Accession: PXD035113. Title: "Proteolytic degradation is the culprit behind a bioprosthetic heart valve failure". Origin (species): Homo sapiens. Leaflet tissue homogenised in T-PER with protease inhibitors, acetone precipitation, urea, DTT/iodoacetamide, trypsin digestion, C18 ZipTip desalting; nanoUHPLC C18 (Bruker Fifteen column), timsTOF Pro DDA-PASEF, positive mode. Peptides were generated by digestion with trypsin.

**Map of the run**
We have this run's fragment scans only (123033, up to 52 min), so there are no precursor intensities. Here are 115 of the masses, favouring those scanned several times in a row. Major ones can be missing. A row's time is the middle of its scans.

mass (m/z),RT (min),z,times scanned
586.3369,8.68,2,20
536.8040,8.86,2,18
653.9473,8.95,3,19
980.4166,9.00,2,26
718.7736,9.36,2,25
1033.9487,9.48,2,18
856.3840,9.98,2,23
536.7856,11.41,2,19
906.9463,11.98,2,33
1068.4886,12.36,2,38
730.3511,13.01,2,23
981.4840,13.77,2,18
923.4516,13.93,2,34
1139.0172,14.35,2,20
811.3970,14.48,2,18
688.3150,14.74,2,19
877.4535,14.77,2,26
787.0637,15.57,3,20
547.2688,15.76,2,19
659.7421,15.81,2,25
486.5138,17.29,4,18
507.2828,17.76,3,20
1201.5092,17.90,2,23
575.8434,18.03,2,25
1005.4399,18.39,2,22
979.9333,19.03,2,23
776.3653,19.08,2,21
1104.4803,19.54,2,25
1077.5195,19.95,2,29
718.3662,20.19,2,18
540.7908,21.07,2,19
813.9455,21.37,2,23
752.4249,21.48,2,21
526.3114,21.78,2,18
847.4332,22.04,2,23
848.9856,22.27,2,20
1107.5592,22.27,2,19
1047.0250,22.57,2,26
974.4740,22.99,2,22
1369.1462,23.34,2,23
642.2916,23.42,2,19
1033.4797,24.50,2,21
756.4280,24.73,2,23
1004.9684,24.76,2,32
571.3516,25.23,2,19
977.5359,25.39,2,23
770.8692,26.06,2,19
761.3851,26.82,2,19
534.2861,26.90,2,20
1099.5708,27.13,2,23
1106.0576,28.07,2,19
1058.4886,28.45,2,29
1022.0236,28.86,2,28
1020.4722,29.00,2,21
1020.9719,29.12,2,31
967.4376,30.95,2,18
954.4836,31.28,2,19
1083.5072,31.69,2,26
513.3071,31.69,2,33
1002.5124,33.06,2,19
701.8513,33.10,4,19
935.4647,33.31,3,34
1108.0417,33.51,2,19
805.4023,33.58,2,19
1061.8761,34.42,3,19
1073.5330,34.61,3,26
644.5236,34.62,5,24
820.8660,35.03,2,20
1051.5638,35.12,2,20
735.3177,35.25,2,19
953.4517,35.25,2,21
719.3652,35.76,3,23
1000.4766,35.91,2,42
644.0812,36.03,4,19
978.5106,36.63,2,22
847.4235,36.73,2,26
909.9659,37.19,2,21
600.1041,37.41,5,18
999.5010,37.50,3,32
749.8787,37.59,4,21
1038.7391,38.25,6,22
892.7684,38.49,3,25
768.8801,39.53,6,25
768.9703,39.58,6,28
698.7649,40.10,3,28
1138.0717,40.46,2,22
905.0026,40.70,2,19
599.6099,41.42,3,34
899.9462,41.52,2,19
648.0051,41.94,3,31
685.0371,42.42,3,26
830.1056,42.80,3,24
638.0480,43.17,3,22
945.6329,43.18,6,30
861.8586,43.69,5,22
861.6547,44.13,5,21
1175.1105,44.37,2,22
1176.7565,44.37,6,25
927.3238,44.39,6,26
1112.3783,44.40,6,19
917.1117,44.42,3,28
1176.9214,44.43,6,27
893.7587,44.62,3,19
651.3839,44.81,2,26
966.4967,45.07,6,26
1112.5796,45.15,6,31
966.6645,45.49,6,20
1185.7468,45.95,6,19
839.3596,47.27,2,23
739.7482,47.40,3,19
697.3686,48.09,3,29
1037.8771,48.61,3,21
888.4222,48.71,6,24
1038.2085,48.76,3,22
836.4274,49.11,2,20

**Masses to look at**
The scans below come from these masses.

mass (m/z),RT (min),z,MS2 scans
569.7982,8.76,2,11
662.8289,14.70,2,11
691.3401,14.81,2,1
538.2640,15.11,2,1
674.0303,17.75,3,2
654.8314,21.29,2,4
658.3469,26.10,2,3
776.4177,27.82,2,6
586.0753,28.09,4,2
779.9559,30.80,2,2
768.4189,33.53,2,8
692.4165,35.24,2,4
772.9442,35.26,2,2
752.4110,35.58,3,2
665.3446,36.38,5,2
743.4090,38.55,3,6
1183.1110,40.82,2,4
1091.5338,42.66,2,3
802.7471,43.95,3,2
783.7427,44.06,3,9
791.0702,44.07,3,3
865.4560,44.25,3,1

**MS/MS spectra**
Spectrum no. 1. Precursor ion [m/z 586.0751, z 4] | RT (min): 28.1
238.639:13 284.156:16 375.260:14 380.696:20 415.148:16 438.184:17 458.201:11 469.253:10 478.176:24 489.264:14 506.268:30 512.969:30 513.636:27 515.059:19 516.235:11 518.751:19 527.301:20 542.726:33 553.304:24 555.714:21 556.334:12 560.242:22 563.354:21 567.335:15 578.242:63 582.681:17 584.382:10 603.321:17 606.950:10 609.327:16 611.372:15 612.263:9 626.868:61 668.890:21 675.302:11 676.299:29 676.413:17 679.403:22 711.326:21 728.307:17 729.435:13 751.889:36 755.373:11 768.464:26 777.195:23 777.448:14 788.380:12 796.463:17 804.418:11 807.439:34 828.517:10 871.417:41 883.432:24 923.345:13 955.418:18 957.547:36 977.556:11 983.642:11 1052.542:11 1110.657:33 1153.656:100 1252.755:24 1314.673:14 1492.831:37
Ranked matches:
1. LFDSDPITVTVPVEVSRKNPK, probability 0.90
Peak annotations:
DSDP internal	415.148
y15 3+	556.334
b5-H2O	560.242
b5	578.242
PITVTV internal	611.372
y11 2+	626.868
y12-NH3 2+	668.890
b6	675.302
y6	729.435
y14-H2O 2+	768.464
y14 2+	777.448
b7	788.380
y7	828.517
b8-H2O	871.417
y8	957.547
y10	1153.656
y11	1252.755

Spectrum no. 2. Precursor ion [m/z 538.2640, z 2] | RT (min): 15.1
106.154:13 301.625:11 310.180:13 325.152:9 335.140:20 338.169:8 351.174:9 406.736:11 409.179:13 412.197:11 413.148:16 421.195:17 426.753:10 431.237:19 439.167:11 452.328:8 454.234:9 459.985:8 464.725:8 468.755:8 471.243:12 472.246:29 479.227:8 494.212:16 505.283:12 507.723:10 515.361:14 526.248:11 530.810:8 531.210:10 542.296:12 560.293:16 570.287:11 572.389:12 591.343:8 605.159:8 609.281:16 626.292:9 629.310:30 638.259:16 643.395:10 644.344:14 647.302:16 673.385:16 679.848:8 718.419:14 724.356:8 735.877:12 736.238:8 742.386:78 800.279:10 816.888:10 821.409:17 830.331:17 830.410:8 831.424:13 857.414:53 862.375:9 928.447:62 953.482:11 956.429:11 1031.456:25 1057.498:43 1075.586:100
Ranked matches:
1. FADLS[Dehydrated]EAANR, probability 0.45
2. FADLSE[Dehydrated]AANR, probability 0.40
The doubt is over which residue is modified.
Peak annotations, assuming the first:
y4	431.237
y9 2+	464.725
y6	629.310
y7	742.386
y8	857.414
y9	928.447

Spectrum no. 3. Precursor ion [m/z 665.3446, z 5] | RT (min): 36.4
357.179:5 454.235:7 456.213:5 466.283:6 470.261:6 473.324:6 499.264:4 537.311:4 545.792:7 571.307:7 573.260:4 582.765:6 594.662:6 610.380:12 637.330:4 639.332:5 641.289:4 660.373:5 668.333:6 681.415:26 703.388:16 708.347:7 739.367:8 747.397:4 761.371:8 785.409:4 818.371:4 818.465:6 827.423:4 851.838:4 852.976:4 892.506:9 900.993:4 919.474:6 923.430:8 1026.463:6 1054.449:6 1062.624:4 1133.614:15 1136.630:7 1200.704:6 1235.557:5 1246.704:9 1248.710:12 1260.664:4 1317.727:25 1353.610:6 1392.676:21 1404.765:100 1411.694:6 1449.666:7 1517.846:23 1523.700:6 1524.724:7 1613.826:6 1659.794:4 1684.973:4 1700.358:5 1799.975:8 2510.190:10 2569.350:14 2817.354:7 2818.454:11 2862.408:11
Ranked matches:
1. VADALTNAVAHVDDMPNALSALSDLHAHK[Carbamidomethyl]LR, probability 0.60
2. VADALTNAVAHVDDMPNALSALSDLHAH[Carbamidomethyl]KLR, probability 0.15
The doubt is over which residue is modified.
Peak annotations, assuming the first:
b4	357.179
y7 2+	466.283
b5	470.261
y3	473.324
b6	571.307
y4	610.380
b13 2+	639.332
b7-NH3	668.333
y5	681.415
b8-NH3	739.367
y6	818.465
y9	1133.614
y10	1246.704
y11	1317.727
b14	1392.676
y12	1404.765
y13	1517.846
b15	1523.700
y16	1799.975

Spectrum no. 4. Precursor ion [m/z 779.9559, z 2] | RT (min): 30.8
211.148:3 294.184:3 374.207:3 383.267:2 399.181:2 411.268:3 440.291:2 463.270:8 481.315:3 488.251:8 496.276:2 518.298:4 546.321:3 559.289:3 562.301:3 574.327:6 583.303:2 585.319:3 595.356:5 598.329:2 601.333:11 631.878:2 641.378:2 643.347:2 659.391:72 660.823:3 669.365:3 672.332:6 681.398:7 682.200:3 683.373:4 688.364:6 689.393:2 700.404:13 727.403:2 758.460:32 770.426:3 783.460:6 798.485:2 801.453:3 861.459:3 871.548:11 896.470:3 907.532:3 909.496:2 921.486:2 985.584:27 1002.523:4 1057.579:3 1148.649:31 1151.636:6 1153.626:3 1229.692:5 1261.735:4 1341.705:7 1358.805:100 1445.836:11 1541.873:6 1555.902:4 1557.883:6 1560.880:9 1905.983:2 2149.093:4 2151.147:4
Ranked matches:
1. LSPIYNLVPVKM[Carbamidomethyl]K, probability 0.40
2. LSPIYNLVPVK[Carbamidomethyl]MK, probability 0.20
3. LSPIYNLVPVKMK[Carbamidomethyl], probability 0.10
The doubt is over which residue is modified.
Peak annotations, assuming the first:
PIY internal	374.207
a4	383.267
b4	411.268
y3	463.270
PIYN internal	488.251
b5	574.327
PIYNL internal	601.333
y5	659.391
b6	688.364
PIYNLV internal	700.404
y6	758.460
b7	801.453
y7	871.548
y8	985.584
y9	1148.649
y10	1261.735
y11	1358.805
y12	1445.836

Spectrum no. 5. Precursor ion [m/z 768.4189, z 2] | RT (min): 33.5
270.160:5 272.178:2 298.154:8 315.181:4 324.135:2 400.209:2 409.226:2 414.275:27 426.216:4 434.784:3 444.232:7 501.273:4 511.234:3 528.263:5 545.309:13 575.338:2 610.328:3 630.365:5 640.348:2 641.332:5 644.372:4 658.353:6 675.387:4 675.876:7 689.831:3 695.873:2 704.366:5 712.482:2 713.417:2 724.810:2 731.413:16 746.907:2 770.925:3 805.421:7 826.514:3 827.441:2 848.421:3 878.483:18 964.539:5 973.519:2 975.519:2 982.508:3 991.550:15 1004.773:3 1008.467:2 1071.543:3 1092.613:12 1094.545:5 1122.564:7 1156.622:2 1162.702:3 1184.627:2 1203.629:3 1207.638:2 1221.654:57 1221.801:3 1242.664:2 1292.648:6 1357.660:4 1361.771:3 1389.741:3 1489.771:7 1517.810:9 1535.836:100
Ranked matches:
1. WKETLFSVMPGLK, probability 0.99
Peak annotations:
b2-NH3	298.154
b2	315.181
y4	414.275
b3-H2O	426.216
b3	444.232
y5	545.309
a5	630.365
b5-H2O	640.348
b5-NH3	641.332
y6	644.372
b5	658.353
y12 2+	675.387
y7	731.413
b6	805.421
y8	878.483
b8-H2O	973.519
y9	991.550
y10	1092.613
b9	1122.564
y11-H2O	1203.629
y11	1221.654
b12	1389.741
parent	1535.836

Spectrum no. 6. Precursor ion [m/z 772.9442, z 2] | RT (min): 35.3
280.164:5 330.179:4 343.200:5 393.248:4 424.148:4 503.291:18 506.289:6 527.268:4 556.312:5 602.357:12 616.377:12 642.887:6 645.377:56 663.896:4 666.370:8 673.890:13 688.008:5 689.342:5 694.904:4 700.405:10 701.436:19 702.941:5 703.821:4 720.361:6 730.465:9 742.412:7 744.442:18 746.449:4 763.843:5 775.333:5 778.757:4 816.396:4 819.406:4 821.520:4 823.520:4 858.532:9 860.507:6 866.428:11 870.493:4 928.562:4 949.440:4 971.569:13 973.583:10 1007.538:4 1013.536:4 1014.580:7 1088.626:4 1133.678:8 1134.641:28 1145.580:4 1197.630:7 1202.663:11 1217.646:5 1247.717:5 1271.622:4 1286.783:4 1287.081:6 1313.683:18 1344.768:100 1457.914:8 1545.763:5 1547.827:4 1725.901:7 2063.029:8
Ranked matches:
1. LSPIYNLVPVK[Carbamyl]MK, probability 0.65
2. LSPIYNLVPVKMK[Carbamyl], probability 0.20
The doubt is over which residue is modified.
Peak annotations, assuming the first:
b3-H2O	280.164
b4-H2O	393.248
b5-H2O	556.312
y5	645.377
PIYNLV internal	700.405
y6	744.442
y8	971.569
y9	1134.641
y10	1247.717
y11	1344.768

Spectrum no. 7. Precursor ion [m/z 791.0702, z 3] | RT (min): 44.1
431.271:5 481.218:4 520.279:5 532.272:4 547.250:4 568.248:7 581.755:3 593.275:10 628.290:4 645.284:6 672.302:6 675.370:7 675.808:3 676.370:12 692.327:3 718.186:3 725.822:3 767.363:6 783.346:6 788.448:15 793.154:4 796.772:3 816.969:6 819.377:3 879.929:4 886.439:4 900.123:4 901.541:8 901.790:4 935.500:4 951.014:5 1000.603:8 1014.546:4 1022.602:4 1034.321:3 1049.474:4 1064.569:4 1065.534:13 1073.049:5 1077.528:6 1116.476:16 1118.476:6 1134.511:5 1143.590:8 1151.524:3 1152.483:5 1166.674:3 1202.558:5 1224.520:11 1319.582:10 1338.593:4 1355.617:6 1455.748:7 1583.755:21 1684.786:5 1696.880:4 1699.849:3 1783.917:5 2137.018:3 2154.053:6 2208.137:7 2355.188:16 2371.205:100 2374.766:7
Ranked matches:
1. NNNEKDMALTAFVLISLQEAK with a sodium ion in place of a proton (+21.982 Da); the site is not settled, probability 0.40
Peak annotations:
b10-H2O 2+	568.248
y6	675.370
y7	788.448
y8	901.541
y9	1000.603
b19 2+	1077.528
b11	1224.520
b14	1583.755
b19-NH3	2137.018
b19	2154.053
parent	2371.205

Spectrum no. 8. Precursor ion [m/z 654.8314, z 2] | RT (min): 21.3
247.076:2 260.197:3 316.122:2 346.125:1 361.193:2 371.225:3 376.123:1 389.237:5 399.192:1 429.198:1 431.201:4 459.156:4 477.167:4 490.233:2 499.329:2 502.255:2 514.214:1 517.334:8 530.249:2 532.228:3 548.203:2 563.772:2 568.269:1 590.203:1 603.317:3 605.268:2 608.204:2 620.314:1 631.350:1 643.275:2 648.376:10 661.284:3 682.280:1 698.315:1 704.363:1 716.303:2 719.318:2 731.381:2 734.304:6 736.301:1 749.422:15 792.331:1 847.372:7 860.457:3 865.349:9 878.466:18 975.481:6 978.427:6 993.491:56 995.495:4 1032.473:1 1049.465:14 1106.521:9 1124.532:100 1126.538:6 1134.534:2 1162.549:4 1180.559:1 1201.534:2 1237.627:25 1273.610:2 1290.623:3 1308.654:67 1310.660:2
Ranked matches:
1. ALMDETMKELK, probability 0.99
Peak annotations:
MD internal	247.076
y2	260.197
DET internal	346.125
TMK internal	361.193
y3-H2O	371.225
y3	389.237
b4	431.201
MDET internal	477.167
ETMK internal	490.233
y4-H2O	499.329
y4	517.334
y5-NH3	631.350
b6-H2O	643.275
y5	648.376
b6	661.284
y6	749.422
b7	792.331
y7-H2O	860.457
y7	878.466
y8-H2O	975.481
y8	993.491
b9	1049.465
y9-H2O	1106.521
y9	1124.532
b10	1162.549
y10	1237.627
parent	1308.654

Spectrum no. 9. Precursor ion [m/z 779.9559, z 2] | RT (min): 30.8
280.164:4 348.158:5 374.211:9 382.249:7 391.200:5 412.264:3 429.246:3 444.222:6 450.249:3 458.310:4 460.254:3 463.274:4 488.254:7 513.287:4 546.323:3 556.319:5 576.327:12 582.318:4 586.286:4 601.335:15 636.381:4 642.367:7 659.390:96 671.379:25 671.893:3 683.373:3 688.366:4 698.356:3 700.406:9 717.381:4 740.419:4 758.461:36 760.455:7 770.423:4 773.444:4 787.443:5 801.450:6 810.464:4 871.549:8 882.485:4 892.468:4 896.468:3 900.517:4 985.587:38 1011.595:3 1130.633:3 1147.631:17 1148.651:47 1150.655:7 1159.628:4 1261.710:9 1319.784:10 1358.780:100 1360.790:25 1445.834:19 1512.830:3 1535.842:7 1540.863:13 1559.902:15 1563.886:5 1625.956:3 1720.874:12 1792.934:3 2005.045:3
Ranked matches:
1. LSPIYNLVPVK[Carbamidomethyl]MK, probability 0.50
2. LSPIYNLVPVKM[Carbamidomethyl]K, probability 0.20
The doubt is over which residue is modified.
Peak annotations, assuming the first:
b3-H2O	280.164
IYN internal	391.200
y3	463.274
PIYN internal	488.254
PVK[Carbamidomethyl]M internal	513.287
b5-H2O	556.319
PIYNL internal	601.335
y5-NH3	642.367
y5	659.390
y11-NH3 2+	671.379
b6	688.366
PIYNLV internal	700.406
y6	758.461
b7	801.450
y7	871.549
b8	900.517
y8	985.587
y9	1148.651
y11	1358.780
y12	1445.834

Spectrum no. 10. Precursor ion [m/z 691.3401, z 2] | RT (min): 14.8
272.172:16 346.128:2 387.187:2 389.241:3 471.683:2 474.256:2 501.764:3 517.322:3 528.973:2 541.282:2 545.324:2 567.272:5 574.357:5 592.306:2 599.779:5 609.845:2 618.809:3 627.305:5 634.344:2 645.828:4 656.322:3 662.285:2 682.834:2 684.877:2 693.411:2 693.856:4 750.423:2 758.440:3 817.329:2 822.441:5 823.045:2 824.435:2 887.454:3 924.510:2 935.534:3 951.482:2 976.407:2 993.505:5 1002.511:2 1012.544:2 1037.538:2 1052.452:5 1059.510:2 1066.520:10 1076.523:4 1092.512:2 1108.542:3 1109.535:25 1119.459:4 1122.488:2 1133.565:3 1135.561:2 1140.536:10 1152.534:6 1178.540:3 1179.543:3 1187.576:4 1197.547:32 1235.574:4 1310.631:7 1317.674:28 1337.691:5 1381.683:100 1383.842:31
Compared with scan 8, the neutral mass is about 73.02 Da heavier. The peaks in common include scan 8's y3. Moved by the same mass: that scan's b9 to 1122.488, b10 to 1235.574, y6 to 822.441, y7 to 951.482, y8 to 1066.520.
Ranked matches:
1. ALMDETM[Oxidation]K[Carbamidomethyl]ELK, probability 0.70
Peak annotations:
y3	389.241
y4	574.357
parent-NH3 2+	682.834
y6-CH4SO	758.440
y6	822.441
y7	951.482
b8-NH3	976.407
y8-CH4SO	1002.511
y8	1066.520
b9	1122.488
y9-H2O	1179.543
y9	1197.547
b10	1235.574
y10	1310.631

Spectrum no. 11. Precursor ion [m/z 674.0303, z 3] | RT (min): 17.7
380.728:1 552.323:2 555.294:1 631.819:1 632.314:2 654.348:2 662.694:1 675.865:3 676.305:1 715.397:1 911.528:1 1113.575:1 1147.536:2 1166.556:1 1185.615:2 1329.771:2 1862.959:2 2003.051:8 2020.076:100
Ranked matches:
1. RPALNYPVYGETTQVRR, probability 0.90
Peak annotations:
y6 2+	380.728
b5	552.323
y9 2+	555.294
b6	715.397
b10-H2O	1113.575
parent	2020.076

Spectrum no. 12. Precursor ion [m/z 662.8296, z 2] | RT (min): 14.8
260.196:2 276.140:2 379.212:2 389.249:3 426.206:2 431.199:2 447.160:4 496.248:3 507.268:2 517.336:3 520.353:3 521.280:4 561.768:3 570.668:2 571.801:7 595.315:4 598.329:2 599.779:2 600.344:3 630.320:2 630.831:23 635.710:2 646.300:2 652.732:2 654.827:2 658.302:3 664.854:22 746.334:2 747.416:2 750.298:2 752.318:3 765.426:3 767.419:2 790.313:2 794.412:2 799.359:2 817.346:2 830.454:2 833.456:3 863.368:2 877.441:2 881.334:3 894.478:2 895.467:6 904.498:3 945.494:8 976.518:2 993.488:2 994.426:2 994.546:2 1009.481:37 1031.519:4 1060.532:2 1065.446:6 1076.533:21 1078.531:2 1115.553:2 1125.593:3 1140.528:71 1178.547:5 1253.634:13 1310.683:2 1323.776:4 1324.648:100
Against scan 8, this peptide measures about 16.00 Da heavier. Shared peaks include scan 8's b4, y2 and y4. Moved by the same mass: that scan's b9 to 1065.446, b10 to 1178.547, y6 to 765.426, y8 to 1009.481, y9 to 1140.528.
Ranked matches:
1. ALMDETM[Oxidation]KELK, probability 0.99
Peak annotations:
y2	260.196
b4	431.199
y8-H2O 2+	496.248
y4	517.336
y9-H2O 2+	561.768
parent-CH4SO 2+	630.831
y6-H2O	747.416
y6	765.426
b7-H2O	790.313
y7-NH3	877.441
y8-CH4SO	945.494
y8	1009.481
b9	1065.446
y9-CH4SO	1076.533
y9	1140.528
b10	1178.547
y10	1253.634
parent	1324.648

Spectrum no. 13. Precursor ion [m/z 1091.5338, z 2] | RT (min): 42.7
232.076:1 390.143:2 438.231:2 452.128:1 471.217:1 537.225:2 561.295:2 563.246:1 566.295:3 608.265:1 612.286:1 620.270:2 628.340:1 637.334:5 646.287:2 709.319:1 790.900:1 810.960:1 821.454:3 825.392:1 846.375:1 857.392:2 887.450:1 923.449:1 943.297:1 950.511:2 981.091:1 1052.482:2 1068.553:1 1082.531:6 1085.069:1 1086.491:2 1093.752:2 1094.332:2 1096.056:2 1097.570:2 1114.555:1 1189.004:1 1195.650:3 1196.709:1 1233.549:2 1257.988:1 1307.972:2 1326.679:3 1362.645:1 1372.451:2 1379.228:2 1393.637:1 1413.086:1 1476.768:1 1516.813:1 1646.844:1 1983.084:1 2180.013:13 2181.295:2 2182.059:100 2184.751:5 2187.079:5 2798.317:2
Ranked matches:
1. YGSTQATFMVFQALAQYQK, probability 0.99
Peak annotations:
y3	438.231
b5	537.225
y4	566.295
b6	608.265
y5	637.334
b7	709.319
y7	821.454
y15 2+	887.450
parent-H2O 2+	1082.531
b10	1086.491
y10	1195.650
b11	1233.549
y11	1326.679
parent	2182.059

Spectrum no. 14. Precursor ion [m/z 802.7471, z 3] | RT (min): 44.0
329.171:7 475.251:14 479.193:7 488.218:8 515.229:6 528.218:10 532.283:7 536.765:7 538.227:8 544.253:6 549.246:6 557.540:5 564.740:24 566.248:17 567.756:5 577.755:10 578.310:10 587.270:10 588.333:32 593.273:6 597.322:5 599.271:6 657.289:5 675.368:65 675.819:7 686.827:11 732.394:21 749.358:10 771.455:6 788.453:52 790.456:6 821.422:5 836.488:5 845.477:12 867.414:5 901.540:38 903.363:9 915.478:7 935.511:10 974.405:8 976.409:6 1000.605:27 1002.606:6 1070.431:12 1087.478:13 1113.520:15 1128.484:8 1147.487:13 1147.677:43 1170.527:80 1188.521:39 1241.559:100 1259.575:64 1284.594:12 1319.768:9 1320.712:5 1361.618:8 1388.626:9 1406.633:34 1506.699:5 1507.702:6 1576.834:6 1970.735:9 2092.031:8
Ranked matches:
1. NNNEK[Carbamidomethyl]DMALTAFVLISLQEAK, probability 0.25
2. [Carbamidomethyl]-NNNEKDMALTAFVLISLQEAK, probability 0.20
3. NNNE[Carbamidomethyl]KDMALTAFVLISLQEAK, probability 0.10
4. NNNEKDM[Carbamidomethyl]ALTAFVLISLQEAK, probability 0.10
The doubt is over which residue is modified.
Peak annotations, assuming the first:
y4	475.251
b8-NH3 2+	479.193
b9 2+	544.253
y5	588.333
b5	657.289
y6	675.368
y7	788.453
y8	901.540
b7	903.363
b8	974.405
y9	1000.605
b9	1087.478
y10	1147.677
b10-H2O	1170.527
b10	1188.521
b11-H2O	1241.559
b11	1259.575
y12	1319.768
b12-H2O	1388.626
b12	1406.633

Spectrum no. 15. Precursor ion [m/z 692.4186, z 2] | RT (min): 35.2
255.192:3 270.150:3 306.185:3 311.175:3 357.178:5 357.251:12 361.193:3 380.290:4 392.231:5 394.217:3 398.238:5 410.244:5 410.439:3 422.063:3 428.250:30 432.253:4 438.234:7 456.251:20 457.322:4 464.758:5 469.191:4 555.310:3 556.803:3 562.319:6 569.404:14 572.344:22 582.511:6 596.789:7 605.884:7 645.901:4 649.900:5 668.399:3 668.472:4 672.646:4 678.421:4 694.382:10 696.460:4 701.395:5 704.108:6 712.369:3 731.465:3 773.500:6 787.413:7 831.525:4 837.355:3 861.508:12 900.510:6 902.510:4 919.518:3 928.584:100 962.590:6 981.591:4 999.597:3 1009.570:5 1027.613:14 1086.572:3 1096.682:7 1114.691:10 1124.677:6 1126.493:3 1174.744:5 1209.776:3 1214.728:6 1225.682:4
Ranked matches:
1. S[Dehydrated]SLSVPYVIVPLK, probability 0.35
2. SS[Dehydrated]LSVPYVIVPLK, probability 0.35
3. SSLS[Dehydrated]VPYVIVPLK, probability 0.20
The doubt is over which residue is modified.
Peak annotations, assuming the first:
b4	357.178
y3	357.251
a5	428.250
b5-H2O	438.234
b5	456.251
y5	569.404
PYVIV internal	572.344
y11-NH3 2+	605.884
y6	668.472
y8	928.584
b10-H2O	1009.570
y10-H2O	1096.682
y10	1114.691

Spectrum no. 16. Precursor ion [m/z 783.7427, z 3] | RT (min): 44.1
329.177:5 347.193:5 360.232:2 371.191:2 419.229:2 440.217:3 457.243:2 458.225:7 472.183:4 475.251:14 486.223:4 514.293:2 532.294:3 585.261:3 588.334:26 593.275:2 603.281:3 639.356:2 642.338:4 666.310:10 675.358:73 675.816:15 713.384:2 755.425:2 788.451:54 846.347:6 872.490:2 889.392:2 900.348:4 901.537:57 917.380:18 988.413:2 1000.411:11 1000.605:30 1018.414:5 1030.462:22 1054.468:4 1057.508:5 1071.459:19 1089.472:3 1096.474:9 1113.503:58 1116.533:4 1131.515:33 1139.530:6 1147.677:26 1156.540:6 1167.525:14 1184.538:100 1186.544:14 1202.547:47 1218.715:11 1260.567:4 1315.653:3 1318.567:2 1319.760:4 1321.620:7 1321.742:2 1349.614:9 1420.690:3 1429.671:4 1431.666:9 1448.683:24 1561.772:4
Ranked matches:
1. NNNEKDMALTAFVLISLQEAK, probability 0.99
Peak annotations:
y3	347.193
LQE internal	371.191
TAFV internal	419.229
y4-H2O	457.243
y4-NH3	458.225
b4	472.183
y4	475.251
y5	588.334
b12-H2O 2+	666.310
y7	788.451
b7	846.347
b8-NH3	900.348
y8	901.537
b8	917.380
y9	1000.605
b9	1030.462
b10-H2O	1113.503
b10	1131.515
y10	1147.677
b11-H2O	1184.538
b11	1202.547
y11	1218.715
y12	1319.760
a12	1321.620
b12	1349.614
a13	1420.690
b13-NH3	1431.666
b13	1448.683
b14	1561.772

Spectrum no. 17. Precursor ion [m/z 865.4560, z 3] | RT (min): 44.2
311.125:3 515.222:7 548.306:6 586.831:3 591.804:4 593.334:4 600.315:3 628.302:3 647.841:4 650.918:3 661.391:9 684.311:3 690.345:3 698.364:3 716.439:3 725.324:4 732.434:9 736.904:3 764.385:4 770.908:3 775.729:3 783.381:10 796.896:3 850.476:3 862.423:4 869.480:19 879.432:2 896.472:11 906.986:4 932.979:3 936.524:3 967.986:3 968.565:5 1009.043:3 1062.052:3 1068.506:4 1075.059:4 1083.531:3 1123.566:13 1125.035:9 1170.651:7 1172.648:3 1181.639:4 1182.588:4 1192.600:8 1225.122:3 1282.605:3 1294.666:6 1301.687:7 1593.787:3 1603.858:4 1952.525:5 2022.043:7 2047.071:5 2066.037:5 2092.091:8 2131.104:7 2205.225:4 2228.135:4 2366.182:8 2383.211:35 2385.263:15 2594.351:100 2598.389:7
Ranked matches: none found

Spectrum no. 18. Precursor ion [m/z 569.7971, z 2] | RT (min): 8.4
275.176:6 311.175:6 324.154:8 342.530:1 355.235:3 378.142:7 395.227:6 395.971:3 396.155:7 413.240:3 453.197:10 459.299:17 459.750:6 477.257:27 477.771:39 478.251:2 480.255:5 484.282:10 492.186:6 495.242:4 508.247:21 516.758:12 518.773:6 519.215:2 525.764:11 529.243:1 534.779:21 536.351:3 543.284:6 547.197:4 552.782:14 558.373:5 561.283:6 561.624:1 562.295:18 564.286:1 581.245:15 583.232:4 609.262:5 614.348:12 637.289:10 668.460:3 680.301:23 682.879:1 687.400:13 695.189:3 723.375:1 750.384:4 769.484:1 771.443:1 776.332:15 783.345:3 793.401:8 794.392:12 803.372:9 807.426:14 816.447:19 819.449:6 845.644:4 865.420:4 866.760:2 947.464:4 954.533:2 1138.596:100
Ranked matches:
1. ANHEEVLAAGK, probability 0.99
Peak annotations:
y3	275.176
VLAA internal	355.235
HEE-H2O internal	378.142
HEE internal	396.155
EVLA internal	413.240
y5	459.299
y9 2+	477.257
y10-NH3 2+	525.764
parent-NH3 2+	561.283
b6	680.301
y7	687.400
y8	816.447

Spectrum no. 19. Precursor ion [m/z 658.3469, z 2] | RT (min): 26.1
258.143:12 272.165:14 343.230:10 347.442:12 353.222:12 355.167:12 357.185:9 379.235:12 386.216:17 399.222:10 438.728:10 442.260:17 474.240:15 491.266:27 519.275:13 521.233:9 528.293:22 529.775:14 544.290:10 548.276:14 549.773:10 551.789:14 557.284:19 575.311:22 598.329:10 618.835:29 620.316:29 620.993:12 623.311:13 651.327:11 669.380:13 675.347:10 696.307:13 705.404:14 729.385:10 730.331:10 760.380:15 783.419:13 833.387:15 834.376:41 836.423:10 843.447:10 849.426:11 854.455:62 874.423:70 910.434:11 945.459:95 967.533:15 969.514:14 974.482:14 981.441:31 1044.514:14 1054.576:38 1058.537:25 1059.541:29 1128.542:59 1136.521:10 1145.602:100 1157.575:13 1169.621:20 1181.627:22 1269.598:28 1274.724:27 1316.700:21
Ranked matches: unknown

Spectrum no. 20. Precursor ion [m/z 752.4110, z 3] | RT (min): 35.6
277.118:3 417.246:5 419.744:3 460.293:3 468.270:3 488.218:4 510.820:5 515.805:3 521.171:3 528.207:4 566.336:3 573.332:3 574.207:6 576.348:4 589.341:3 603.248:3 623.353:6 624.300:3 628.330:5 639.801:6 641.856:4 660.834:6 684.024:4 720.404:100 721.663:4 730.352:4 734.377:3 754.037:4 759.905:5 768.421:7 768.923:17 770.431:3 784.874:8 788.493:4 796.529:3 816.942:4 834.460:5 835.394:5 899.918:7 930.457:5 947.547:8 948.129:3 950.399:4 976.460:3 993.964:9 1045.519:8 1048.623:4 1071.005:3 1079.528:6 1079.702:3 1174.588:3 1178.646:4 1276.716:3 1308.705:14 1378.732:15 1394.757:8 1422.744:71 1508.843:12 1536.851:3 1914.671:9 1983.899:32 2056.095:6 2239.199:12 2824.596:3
Ranked matches:
1. AKVFKDVFLEMNIPYSVVR, probability 0.99
Peak annotations:
y7 2+	417.246
y4	460.293
b8 2+	468.270
LEMN internal	488.218
b9-H2O 2+	515.805
b10 2+	589.341
y5	623.353
y6	720.404
y12 2+	734.377
b13-NH3 2+	759.905
b13 2+	768.421
b14 2+	816.942
y8	947.547
b9	1048.623
b11	1308.705
a12	1394.757
b12	1422.744
y17	2056.095

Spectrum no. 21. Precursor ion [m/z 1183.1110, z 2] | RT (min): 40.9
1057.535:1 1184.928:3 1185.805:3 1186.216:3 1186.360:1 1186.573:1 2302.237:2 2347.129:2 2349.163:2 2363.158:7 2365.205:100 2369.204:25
Ranked matches:
1. NNNEKDM[Oxidation]ALTAFVLISLQEAK, probability 0.60
Peak annotations:
parent	2365.205

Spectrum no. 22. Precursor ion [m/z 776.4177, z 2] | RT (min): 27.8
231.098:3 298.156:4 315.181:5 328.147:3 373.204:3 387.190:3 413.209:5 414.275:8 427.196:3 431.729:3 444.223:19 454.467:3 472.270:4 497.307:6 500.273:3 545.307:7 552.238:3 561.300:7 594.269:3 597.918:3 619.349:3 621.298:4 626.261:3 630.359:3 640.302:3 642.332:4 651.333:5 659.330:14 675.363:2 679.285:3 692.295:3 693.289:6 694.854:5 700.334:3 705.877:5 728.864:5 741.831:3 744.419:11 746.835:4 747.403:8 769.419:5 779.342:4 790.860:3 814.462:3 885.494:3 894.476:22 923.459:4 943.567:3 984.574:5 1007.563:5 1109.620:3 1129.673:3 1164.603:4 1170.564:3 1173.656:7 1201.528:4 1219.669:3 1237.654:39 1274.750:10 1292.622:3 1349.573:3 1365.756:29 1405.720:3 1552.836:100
Relative to scan 5, the neutral mass is about 16.00 Da heavier. Recurring here: scan 5's b2, b3 and y4. Moved by the same mass: scan 5's b12 to 1405.720, y5 to 561.300, y7 to 747.403, y8 to 894.476, y9 to 1007.563.
Ranked matches:
1. WKETLFSVM[Oxidation]PGLK, probability 0.65
Peak annotations:
b2-NH3	298.156
b2	315.181
y4	414.275
b3-NH3	427.196
b3	444.223
y5-CH4SO	497.307
y5	561.300
b12-NH3 2+	694.854
parent-CH4SO 2+	744.419
y7	747.403
y8	894.476
y9-CH4SO	943.567
y9	1007.563
y11-CH4SO	1173.656
y11	1237.654
b11	1292.622
y12	1365.756
b12	1405.720

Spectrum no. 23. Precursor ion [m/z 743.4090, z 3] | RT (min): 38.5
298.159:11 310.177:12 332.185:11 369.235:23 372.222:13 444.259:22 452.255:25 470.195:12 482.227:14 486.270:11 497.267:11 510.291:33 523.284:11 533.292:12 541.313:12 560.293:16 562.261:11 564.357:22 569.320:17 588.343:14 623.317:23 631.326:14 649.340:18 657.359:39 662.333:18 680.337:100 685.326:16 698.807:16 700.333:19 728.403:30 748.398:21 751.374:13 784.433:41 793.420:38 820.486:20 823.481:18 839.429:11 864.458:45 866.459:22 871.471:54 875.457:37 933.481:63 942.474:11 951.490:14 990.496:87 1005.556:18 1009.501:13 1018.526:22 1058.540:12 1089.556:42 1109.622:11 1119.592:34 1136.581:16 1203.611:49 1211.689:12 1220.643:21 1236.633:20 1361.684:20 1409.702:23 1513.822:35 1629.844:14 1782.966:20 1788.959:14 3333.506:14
Ranked matches:
1. GTIPAKFPPVTTFSGYLLYR, probability 0.90
Peak annotations:
PAKF internal	444.259
PAKFP internal	541.313
y9 2+	560.293
y4	564.357
y13-H2O 2+	748.398
y6	784.433
y7	871.471
y8	1018.526
b11	1109.622
y9	1119.592
y10-NH3	1203.611
y10	1220.643
y13	1513.822
y15	1788.959
Apparently also in the isolation window: GTHVDLGLASANVDFAFSLYK/3 at m/z 742.38, with y2 310.177, y4 510.291, b6 623.317, y5 657.359, b7 680.337, y6 728.403, b8 793.420, b9 864.458, b10 951.490, y8 990.496, y9 1089.556

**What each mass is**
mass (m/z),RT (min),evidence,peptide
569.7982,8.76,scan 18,ANHEEVLAAGK
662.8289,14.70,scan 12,ALMDETM[Oxidation]KELK
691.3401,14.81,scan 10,ALMDETM[Oxidation]K[Carbamidomethyl]ELK (uncertain)
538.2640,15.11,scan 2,FADLS[Dehydrated]EAANR (site uncertain)
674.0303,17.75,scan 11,RPALNYPVYGETTQVRR
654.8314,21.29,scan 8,ALMDETMKELK
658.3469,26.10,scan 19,unlabelled
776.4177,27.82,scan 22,WKETLFSVM[Oxidation]PGLK (uncertain)
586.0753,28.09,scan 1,LFDSDPITVTVPVEVSRKNPK
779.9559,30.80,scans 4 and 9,LSPIYNLVPVK[Carbamidomethyl]MK (only a guess)
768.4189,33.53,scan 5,WKETLFSVMPGLK
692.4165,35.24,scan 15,S[Dehydrated]SLSVPYVIVPLK (site uncertain)
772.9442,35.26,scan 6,LSPIYNLVPVK[Carbamyl]MK (site uncertain)
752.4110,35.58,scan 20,AKVFKDVFLEMNIPYSVVR
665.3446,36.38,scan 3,VADALTNAVAHVDDMPNALSALSDLHAHK[Carbamidomethyl]LR (uncertain)
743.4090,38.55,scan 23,GTIPAKFPPVTTFSGYLLYR
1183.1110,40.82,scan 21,NNNEKDM[Oxidation]ALTAFVLISLQEAK (uncertain)
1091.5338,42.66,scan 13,YGSTQATFMVFQALAQYQK
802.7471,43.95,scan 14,NNNEK[Carbamidomethyl]DMALTAFVLISLQEAK (only a guess)
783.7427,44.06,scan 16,NNNEKDMALTAFVLISLQEAK
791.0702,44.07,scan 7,"NNNEKDMALTAFVLISLQEAK and a sodium ion in place of a proton (+21.982 Da), position not fixed by the fragments (only a guess)"
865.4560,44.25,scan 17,unlabelled